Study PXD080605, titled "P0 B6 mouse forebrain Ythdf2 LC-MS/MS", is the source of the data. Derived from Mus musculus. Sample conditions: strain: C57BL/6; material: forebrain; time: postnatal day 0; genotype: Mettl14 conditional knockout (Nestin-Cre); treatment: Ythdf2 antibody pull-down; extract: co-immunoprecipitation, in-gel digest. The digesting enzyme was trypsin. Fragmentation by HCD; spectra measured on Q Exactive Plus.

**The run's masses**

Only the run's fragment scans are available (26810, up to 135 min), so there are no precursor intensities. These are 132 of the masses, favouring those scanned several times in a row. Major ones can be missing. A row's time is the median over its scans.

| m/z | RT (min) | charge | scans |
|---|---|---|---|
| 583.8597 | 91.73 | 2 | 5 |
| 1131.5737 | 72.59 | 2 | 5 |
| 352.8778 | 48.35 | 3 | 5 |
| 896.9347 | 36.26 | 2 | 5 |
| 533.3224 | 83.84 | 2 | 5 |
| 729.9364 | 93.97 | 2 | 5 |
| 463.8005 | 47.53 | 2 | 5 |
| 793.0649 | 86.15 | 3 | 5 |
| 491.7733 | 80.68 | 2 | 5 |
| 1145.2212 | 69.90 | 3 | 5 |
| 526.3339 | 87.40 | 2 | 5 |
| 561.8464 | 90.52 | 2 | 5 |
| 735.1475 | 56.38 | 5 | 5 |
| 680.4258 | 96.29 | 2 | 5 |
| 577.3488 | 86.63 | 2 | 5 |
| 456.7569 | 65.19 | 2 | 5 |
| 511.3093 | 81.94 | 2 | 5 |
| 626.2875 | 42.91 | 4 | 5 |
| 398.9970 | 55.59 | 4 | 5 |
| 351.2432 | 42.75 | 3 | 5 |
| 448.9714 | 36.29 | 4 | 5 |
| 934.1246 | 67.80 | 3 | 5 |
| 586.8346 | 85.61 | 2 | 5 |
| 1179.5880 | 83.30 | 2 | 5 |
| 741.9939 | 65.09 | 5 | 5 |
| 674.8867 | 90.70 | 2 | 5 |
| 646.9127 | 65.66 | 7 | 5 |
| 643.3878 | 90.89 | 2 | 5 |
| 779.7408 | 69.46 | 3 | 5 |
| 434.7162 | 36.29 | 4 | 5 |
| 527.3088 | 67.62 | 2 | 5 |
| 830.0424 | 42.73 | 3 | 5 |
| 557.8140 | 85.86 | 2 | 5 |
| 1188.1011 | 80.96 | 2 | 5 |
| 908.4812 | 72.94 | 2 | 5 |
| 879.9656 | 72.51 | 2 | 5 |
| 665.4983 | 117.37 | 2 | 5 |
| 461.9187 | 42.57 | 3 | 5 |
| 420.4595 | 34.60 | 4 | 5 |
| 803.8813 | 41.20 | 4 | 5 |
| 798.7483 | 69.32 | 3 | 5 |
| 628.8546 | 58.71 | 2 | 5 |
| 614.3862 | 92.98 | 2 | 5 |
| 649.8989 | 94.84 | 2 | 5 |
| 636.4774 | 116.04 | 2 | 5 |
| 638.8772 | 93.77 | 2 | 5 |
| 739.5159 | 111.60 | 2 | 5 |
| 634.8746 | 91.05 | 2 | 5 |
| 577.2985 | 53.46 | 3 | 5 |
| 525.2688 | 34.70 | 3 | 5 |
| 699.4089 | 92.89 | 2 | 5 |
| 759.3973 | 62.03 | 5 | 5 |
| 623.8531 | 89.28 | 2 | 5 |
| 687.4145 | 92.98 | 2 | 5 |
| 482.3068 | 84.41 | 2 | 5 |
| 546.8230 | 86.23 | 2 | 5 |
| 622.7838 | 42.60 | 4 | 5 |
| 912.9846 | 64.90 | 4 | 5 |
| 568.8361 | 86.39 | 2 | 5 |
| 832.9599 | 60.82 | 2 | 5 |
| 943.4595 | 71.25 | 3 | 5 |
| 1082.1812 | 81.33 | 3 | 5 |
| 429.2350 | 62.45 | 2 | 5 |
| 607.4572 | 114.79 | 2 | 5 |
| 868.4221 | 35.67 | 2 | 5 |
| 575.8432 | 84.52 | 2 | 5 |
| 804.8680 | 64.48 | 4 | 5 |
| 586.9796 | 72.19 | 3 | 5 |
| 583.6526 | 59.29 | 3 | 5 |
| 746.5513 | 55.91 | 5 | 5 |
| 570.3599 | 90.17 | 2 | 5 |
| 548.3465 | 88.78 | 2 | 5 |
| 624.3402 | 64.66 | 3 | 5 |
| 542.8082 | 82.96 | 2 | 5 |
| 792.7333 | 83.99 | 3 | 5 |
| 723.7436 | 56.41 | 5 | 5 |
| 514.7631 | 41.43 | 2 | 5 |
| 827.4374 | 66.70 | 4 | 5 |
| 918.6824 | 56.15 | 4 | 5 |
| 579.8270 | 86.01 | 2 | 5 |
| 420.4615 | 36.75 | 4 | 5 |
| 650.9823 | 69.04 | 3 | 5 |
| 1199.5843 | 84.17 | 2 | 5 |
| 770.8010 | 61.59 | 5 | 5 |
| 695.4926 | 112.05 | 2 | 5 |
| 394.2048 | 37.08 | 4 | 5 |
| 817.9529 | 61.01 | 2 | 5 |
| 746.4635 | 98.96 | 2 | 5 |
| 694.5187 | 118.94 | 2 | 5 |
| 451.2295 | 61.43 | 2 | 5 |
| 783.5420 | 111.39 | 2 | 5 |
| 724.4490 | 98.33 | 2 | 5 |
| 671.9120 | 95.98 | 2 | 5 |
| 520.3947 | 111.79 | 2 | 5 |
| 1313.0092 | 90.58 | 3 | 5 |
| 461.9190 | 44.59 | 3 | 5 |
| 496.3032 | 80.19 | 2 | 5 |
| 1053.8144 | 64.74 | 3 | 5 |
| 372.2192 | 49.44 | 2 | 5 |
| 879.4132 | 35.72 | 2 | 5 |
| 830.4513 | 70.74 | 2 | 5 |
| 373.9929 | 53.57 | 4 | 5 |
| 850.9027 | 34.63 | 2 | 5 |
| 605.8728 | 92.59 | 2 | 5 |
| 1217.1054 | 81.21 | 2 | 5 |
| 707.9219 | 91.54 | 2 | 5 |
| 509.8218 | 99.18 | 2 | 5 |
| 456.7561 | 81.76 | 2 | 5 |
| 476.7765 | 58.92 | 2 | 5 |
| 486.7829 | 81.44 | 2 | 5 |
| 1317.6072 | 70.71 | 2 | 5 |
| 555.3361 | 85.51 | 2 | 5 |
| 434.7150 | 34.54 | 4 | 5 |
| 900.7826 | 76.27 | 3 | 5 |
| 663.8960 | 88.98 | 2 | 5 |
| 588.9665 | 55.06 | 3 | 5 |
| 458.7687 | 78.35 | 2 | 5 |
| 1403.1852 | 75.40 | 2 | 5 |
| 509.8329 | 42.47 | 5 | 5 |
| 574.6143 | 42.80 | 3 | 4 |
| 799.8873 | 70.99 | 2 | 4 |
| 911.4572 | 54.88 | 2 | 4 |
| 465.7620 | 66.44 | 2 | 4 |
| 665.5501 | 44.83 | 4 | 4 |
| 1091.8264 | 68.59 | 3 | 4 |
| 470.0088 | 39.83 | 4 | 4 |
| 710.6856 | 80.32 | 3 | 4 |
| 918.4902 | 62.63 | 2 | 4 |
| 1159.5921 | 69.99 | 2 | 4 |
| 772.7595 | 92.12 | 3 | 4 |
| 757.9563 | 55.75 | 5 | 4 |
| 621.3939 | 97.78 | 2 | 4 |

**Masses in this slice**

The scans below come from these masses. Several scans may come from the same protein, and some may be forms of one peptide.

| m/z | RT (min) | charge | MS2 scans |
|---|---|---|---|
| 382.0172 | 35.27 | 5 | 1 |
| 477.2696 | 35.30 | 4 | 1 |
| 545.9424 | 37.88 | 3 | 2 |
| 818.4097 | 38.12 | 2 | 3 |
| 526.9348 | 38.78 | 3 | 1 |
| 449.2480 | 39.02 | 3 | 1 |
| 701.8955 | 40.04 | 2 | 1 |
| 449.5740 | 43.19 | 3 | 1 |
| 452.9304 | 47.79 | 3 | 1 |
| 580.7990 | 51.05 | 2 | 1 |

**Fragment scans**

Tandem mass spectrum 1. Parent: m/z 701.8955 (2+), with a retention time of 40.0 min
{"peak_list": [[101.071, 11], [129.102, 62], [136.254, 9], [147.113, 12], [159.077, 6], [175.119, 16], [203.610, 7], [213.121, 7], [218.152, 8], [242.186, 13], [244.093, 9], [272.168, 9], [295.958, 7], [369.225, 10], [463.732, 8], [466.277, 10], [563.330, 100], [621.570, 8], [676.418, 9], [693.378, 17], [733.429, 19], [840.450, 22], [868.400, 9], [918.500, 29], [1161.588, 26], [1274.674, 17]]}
ID: KLNEGQGLPPPPR
Reliability: almost certain, 99%
Alternative assignments: none close
Peak identities:
* 563.330 = y5+
* 918.500 = y9+
* 1161.588 = y11+
* 840.450 = b8+
* 733.429 = y7+
* 1274.674 = y12+
* 693.378 = precursor-NH3++
* 175.119 = y1+
* 242.186 = b2+
* 101.071 = imm Q
* 466.277 = y4+
* 369.225 = y3+
* 676.418 = y6+
* 244.093 = internal-NE
* 272.168 = y2+

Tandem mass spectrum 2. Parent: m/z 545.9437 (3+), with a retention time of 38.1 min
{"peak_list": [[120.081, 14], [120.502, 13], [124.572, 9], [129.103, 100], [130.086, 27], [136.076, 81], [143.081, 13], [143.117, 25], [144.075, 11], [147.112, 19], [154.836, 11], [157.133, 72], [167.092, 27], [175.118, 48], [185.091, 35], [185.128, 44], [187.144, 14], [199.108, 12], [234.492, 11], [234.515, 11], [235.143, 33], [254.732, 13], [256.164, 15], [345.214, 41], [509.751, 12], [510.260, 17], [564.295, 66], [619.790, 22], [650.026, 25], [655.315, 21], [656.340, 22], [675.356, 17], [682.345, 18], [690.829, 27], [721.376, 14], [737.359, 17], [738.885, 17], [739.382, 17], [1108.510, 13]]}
ID: ALAAAGYDVEK[Carbamidomethyl]NNSR
Reliability: about even, 60%
Alternative assignments: ALAAAGYDVE[Carbamidomethyl]KNNSR - less likely, 5%
Localization is not certain.
Peak identities (top candidate):
* 136.076 = imm Y
* 157.133 = a2+
* 175.118 = y1+
* 185.128 = b2+
* 690.829 = y12++
* 619.790 = y10++
* 655.315 = y11++
* 675.356 = y5+
* 256.164 = b3+
* 509.751 = y8++

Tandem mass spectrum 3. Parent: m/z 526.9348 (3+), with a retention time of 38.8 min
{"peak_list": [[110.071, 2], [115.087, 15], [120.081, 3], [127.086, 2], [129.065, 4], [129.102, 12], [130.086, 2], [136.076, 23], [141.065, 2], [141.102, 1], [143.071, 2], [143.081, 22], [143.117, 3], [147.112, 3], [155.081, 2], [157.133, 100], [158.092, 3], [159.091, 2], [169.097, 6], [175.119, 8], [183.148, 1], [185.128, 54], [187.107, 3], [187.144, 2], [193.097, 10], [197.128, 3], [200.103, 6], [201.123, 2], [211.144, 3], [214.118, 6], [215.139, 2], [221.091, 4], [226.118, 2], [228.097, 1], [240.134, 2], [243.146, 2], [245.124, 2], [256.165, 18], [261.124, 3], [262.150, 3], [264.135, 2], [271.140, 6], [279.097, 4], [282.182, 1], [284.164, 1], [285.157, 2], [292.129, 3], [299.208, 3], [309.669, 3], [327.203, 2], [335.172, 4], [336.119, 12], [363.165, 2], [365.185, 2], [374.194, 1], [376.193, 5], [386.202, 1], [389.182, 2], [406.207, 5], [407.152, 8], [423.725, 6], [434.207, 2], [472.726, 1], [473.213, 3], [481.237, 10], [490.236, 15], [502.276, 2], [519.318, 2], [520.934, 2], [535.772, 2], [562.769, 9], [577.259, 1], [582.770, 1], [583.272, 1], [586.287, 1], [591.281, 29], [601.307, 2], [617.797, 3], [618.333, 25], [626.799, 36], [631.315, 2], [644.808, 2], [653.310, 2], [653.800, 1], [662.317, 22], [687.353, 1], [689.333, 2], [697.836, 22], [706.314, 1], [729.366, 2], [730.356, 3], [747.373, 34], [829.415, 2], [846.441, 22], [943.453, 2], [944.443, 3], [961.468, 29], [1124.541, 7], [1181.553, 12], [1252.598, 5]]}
ID: ALAAAGYDVEKNNSR
Reliability: almost certain, 99%
Alternative assignments: none close
Peak identities:
* 157.133 = a2+
* 185.128 = b2+
* 626.799 = y11++
* 747.373 = y6+
* 591.281 = y10++
* 961.468 = b10+
* 136.076 = imm Y
* 662.317 = y12++
* 846.441 = y7+
* 143.081 = internal-AA
* 697.836 = y13++
* 256.165 = b3+
* 490.236 = y4+
* 115.087 = internal-AA-CO
* 336.119 = internal-GYD
* 1181.553 = y10+
* 193.097 = internal-GY-CO
* 481.237 = y8++
* 562.769 = y9++
* 175.119 = y1+
* 407.152 = internal-AGYD
* 1124.541 = y9+
* 423.725 = y7++
* 200.103 = internal-AAG
* 214.118 = internal-AAA
* 271.140 = internal-AAAG
* 1252.598 = y11+
* 376.193 = y3+
* 279.097 = internal-YD
* 129.065 = internal-AG
* 221.091 = internal-GY
* 292.129 = internal-AGY
* 944.443 = y8-NH3+
* 158.092 = y1-NH3+
* 617.797 = y11-H2O++
* 309.669 = y5++
* 473.213 = y4-NH3+
* 299.208 = a4+
* 262.150 = y2+
* 601.307 = y5-NH3+
* 327.203 = b4+
* 653.310 = y12-H2O++
* 729.366 = y6-H2O+
* 363.165 = internal-AAGY
* 243.146 = internal-KN
* 829.415 = y7-NH3+
* 520.934 = precursor-H2O+++
* 943.453 = b10-H2O+
* 365.185 = y6-H2O++
* 245.124 = y2-NH3+
* 583.272 = y10-NH3++ isotope
* 653.800 = y12-NH3++
* 472.726 = y8-NH3++
* 582.770 = y10-NH3++
* 374.194 = y6++

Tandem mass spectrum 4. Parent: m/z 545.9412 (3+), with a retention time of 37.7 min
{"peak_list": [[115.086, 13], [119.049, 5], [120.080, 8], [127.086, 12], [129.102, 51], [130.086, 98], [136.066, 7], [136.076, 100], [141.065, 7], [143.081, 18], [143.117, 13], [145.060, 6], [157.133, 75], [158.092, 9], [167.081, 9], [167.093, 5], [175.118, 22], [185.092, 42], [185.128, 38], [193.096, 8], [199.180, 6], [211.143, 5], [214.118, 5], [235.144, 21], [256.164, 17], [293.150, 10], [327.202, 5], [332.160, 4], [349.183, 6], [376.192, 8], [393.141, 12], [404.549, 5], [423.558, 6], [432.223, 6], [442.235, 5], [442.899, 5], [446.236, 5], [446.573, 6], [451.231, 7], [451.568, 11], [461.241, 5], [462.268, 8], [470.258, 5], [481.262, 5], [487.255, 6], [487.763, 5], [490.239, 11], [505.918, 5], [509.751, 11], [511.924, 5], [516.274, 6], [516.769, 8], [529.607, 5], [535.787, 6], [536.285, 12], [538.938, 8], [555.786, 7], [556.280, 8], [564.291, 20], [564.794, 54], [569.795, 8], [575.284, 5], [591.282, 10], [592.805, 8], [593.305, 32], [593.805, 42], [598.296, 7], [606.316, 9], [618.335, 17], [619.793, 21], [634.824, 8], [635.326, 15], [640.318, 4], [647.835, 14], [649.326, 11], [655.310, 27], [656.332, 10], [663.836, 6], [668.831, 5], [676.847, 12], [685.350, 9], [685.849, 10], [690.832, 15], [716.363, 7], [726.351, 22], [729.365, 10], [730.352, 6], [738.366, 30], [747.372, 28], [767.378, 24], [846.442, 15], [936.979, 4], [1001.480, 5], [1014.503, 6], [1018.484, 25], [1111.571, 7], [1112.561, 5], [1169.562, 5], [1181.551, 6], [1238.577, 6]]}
Compared with scan 3, the neutral mass is about 57.02 Da heavier. The peaks in common include that scan's b2+, b3+, b4+, y1+, y3+, y4+, y6+ and y7+. Moved by the same mass, divided by the ion's charge: scan 3's b10+ to 1018.484, y8++ to 509.751, y9+ to 1181.551, y9++ to 591.282, y10+ to 1238.577.
ID: ALAAAGYD[Carbamidomethyl]VEKNNSR
Reliability: highly likely, 90%
Alternative assignments: none close
Peak identities:
* 136.076 = imm Y
* 157.133 = a2+
* 564.794 = b11-H2O++
* 185.128 = b2+
* 747.372 = y6+
* 655.310 = y11++
* 1018.484 = b10+
* 726.351 = y13++
* 175.118 = y1+
* 619.793 = y10++
* 256.164 = b3+
* 618.335 = b7+
* 690.832 = y12++
* 846.442 = y7+
* 393.141 = internal-GYD[Carbamidomethyl]
* 509.751 = y8++
* 490.239 = y4+
* 729.365 = y6-H2O+
* 591.282 = y9++
* 158.092 = y1-NH3+
* 376.192 = y3+
* 730.352 = y6-NH3+
* 1181.551 = y9+
* 1238.577 = y10+
* 1001.480 = y8-NH3+
* 214.118 = internal-AAA
* 327.202 = b4+

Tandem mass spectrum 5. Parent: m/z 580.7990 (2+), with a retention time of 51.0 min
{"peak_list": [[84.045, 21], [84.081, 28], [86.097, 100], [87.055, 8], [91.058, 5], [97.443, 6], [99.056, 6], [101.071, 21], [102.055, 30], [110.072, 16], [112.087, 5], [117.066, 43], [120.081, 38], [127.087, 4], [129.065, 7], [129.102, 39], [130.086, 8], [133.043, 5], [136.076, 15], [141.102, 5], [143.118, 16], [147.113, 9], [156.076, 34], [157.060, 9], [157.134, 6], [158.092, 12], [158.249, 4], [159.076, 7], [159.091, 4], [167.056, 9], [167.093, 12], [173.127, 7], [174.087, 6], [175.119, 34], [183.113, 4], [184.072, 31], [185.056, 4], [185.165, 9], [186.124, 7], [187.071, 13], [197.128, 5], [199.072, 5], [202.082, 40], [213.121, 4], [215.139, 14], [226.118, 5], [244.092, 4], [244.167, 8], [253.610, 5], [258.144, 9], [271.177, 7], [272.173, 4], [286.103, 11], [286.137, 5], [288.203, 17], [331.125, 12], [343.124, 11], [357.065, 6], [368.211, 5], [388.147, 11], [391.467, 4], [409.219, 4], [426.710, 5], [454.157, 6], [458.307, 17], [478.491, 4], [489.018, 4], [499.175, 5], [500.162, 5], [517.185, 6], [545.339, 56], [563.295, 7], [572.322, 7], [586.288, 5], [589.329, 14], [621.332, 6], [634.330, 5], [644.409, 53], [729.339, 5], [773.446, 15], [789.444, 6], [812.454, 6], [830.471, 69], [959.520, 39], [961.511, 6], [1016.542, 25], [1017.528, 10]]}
ID: [Carbamidomethyl]-SGEGEVSGLLR
Reliability: more likely than not, 80%
Alternative assignments: none close
Peak identities:
* 86.097 = imm L/I
* 830.471 = y8+
* 545.339 = y5+
* 644.409 = y6+
* 117.066 = a1+
* 202.082 = b2+
* 959.520 = y9+
* 175.119 = y1+
* 184.072 = b2-H2O+
* 102.055 = imm E
* 1016.542 = y10+
* 84.045 = imm E-H2O
* 458.307 = y4+
* 288.203 = y2+
* 773.446 = y7+
* 187.071 = internal-GE
* 158.092 = y1-NH3+
* 331.125 = b3+
* 388.147 = b4+
* 258.144 = internal-SGL
* 159.076 = internal-GE-CO
* 271.177 = y2-NH3+
* 517.185 = b5+
* 174.087 = a2+
* 812.454 = y8-H2O+
* 499.175 = b5-H2O+
* 112.087 = imm R-NH3
* 244.092 = internal-GEG

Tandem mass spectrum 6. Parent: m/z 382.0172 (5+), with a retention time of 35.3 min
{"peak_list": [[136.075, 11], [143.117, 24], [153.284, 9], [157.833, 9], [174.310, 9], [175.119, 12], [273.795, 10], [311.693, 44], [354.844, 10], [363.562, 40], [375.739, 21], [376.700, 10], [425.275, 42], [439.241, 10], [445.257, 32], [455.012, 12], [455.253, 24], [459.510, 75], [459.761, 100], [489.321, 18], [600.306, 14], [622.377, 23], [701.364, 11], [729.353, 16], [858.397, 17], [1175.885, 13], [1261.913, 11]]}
ID: AGLREGSEEKVKPPRPR
Reliability: highly likely, 90%
Alternative assignments: none close
Peak identities:
* 311.693 = y5++
* 425.275 = y7++
* 622.377 = y5+
* 375.739 = y6++
* 489.321 = y8++
* 175.119 = y1+

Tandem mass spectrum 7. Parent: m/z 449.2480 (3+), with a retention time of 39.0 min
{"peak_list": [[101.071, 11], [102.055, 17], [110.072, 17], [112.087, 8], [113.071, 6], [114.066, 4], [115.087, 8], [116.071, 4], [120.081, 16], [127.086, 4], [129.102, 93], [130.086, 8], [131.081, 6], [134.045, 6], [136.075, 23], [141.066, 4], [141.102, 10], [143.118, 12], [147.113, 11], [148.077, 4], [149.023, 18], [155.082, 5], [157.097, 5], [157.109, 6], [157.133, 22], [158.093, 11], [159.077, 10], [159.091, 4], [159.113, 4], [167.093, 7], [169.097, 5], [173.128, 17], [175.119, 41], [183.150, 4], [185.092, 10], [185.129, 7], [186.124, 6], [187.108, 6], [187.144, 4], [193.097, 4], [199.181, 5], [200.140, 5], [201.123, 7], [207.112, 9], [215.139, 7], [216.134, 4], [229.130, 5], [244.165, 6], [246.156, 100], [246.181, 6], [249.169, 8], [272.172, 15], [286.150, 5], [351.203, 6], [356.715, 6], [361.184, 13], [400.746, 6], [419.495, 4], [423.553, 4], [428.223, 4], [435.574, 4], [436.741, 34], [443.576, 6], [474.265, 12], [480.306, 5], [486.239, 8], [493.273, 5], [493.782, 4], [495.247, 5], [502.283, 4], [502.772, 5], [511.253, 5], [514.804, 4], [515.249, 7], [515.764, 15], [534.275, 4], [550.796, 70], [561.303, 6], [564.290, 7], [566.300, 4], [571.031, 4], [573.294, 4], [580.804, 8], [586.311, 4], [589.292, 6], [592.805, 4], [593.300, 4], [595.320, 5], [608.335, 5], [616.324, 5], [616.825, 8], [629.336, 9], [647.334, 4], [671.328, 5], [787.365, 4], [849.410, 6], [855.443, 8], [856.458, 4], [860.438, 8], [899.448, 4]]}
ID: ALRRPYDLDAR
Reliability: almost certain, 99%
Alternative assignments: none close
Peak identities:
* 246.156 = y2+
* 550.796 = b9++
* 175.119 = y1+
* 436.741 = b7++
* 136.075 = imm Y
* 157.133 = a2+
* 361.184 = y3+
* 474.265 = y4+
* 158.093 = y1-NH3+
* 629.336 = y10-NH3++
* 112.087 = imm R-NH3
* 249.169 = b4++
* 855.443 = b7-NH3+
* 185.129 = b2+
* 849.410 = y7+
* 589.292 = y5+
* 157.109 = y1-H2O+
* 443.576 = precursor-NH3+++
* 229.130 = y2-NH3+
* 480.306 = b4-NH3+
* 586.311 = b10++
* 428.223 = b7-NH3++

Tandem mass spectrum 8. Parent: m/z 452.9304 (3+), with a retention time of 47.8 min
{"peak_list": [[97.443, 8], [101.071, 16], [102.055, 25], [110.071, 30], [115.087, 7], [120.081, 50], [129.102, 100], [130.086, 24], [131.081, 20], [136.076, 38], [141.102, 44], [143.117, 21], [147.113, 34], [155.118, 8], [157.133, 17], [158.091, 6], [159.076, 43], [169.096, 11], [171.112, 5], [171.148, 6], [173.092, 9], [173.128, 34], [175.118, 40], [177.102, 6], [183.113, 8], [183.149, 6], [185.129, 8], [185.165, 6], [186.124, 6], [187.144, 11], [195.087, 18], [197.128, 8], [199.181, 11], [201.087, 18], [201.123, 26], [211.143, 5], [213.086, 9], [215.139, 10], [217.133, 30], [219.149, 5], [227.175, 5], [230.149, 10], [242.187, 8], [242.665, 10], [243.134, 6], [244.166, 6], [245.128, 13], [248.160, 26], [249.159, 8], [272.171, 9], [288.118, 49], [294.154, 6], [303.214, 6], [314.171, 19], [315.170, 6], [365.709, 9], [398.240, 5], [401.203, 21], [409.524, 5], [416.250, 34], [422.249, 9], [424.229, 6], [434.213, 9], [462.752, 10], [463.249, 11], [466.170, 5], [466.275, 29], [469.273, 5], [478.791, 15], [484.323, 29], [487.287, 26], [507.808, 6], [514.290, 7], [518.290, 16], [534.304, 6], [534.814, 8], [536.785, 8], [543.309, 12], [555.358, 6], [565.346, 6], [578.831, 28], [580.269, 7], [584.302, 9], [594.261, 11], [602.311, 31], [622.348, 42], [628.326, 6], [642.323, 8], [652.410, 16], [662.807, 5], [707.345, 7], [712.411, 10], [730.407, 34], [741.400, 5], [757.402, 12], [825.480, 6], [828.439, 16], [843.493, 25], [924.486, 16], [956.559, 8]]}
ID: LSAELLKDAPATK
Reliability: almost certain, 99%
Alternative assignments: none close
Peak identities:
* 129.102 = y1-H2O+
* 288.118 = internal-SAE
* 622.348 = y12++
* 730.407 = y7+
* 173.128 = a2+
* 147.113 = y1+
* 416.250 = y4+
* 602.311 = y6+
* 578.831 = y11++
* 201.123 = b2+
* 487.287 = y5+
* 248.160 = y2+
* 843.493 = y8+
* 102.055 = imm E
* 130.086 = y1-NH3+
* 401.203 = b4+
* 314.171 = internal-AEL
* 478.791 = y9++
* 543.309 = y10++
* 463.249 = b9-NH3++ isotope
* 462.752 = b9-NH3++
* 230.149 = y2-H2O+
* 365.709 = y7++
* 422.249 = y8++
* 584.302 = y6-H2O+
* 183.113 = b2-H2O+
* 514.290 = b5+
* 534.304 = y10-H2O++
* 244.166 = a3+
* 825.480 = y8-H2O+
* 469.273 = y5-H2O+
* 398.240 = y4-H2O+

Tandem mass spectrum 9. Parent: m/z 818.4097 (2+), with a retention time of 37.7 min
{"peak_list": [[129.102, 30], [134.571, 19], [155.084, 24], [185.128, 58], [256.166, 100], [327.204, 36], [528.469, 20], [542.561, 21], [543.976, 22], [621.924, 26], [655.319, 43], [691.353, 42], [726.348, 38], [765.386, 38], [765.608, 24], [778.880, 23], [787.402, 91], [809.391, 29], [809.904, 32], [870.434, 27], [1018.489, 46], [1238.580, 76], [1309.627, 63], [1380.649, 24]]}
ID: ALAAAGYDVE[Carbamidomethyl]KNNSR
Reliability: less likely, 20%
Alternative assignments: ALAAAGYD[Carbamidomethyl]VEKNNSR - less likely, 15%; ALAAAGYDVEK[Carbamidomethyl]NNSR - less likely, 5%
Localization is not certain.
Peak identities (top candidate):
* 256.166 = b3+
* 1238.580 = y10+
* 1309.627 = y11+
* 185.128 = b2+
* 1018.489 = b10+
* 655.319 = y11++
* 726.348 = y13++
* 327.204 = b4+
* 809.904 = precursor-NH3++
* 1380.649 = y12+

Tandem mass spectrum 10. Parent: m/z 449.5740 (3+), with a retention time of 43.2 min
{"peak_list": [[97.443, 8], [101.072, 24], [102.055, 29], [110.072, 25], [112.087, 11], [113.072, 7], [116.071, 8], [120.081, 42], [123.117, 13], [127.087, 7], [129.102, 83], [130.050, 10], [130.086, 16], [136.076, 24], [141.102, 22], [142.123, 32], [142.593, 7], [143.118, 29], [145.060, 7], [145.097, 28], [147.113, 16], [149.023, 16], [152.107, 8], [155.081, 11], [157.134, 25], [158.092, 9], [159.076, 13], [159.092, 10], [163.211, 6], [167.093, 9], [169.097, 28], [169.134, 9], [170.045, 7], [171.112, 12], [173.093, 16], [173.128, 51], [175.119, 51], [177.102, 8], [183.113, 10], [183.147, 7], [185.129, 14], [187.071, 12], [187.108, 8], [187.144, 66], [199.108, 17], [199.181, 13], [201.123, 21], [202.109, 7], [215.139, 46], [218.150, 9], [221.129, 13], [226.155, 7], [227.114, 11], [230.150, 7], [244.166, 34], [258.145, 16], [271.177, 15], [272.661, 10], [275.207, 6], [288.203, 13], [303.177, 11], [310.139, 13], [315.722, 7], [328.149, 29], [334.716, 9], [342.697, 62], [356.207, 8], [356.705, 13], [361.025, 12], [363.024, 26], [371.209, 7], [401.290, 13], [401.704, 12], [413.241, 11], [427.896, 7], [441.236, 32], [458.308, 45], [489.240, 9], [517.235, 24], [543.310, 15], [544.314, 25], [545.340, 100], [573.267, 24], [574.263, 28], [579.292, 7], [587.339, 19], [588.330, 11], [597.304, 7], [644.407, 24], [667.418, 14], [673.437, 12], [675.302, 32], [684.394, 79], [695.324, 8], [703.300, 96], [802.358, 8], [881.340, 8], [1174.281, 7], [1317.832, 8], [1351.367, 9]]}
ID: SRSGEGEVSGLLR
Reliability: almost certain, 99%
Alternative assignments: none close
Peak identities:
* 545.340 = y5+
* 703.300 = b7+
* 175.119 = y1+
* 458.308 = y4+
* 675.302 = a7+
* 102.055 = imm E
* 574.263 = b6+
* 644.407 = y6+
* 517.235 = b5+
* 258.145 = internal-SGL
* 271.177 = y2-NH3+
* 401.290 = y3+
* 288.203 = y2+
* 227.114 = b2-NH3+
* 112.087 = imm R-NH3
* 303.177 = a3+
* 158.092 = y1-NH3+
* 489.240 = a5+
* 802.358 = b8+

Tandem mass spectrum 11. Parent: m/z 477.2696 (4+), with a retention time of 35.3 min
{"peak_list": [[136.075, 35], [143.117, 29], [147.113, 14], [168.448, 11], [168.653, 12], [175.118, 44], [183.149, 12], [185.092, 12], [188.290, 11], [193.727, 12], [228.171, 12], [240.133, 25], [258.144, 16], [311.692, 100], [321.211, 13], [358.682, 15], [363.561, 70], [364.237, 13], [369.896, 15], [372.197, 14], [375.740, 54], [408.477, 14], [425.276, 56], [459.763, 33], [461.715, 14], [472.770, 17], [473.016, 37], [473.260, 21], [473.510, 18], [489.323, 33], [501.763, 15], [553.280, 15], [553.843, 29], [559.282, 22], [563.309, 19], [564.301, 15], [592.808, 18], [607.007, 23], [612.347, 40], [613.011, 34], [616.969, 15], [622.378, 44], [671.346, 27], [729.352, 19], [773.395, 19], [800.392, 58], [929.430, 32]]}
Same neutral mass as scan 6, in a different charge state and at about the same time. Shared peaks include scan 6's y1+, y5+, y5++, y6++, y7++ and y8++.
ID: AGLREGSEEKVKPPRPR
Reliability: almost certain, 99%
Alternative assignments: none close
Peak identities:
* 311.692 = y5++
* 800.392 = b8+
* 425.276 = y7++
* 375.740 = y6++
* 622.378 = y5+
* 175.118 = y1+
* 612.347 = y16+++
* 473.016 = precursor-NH3++++
* 489.323 = y8++
* 929.430 = b9+
* 553.843 = y9++
* 671.346 = b7+
* 240.133 = internal-EK-H2O
* 472.770 = precursor-H2O++++
* 258.144 = internal-EK
* 228.171 = internal-KV

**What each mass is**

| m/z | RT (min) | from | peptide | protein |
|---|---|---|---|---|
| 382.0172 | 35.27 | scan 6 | AGLREGSEEKVKPPRPR | Epb41l1 |
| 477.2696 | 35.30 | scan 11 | AGLREGSEEKVKPPRPR | Epb41l1 |
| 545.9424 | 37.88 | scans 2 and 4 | ALAAAGYD[Carbamidomethyl]VEKNNSR | H1-4 (or a close relative) |
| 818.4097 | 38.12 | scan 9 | ALAAAGYDVE[Carbamidomethyl]KNNSR (only a guess) | H1-4 (or a close relative), if the peptide is right |
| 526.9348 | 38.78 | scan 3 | ALAAAGYDVEKNNSR | H1-4 (or a close relative) |
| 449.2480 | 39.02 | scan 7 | ALRRPYDLDAR | Safb2 |
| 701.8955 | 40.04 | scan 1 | KLNEGQGLPPPPR | Safb2 |
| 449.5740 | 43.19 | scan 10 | SRSGEGEVSGLLR | Trim28 |
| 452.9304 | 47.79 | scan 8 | LSAELLKDAPATK | Coil |
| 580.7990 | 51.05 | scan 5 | [Carbamidomethyl]-SGEGEVSGLLR (uncertain) | Trim28, if the peptide is right |

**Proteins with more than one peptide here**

- Scans 1 and 7: 2 peptides of Scaffold attachment factor B2 (Safb2, Q80YR5). These scans cover residues 769-779 and 871-883 of its 991 residues.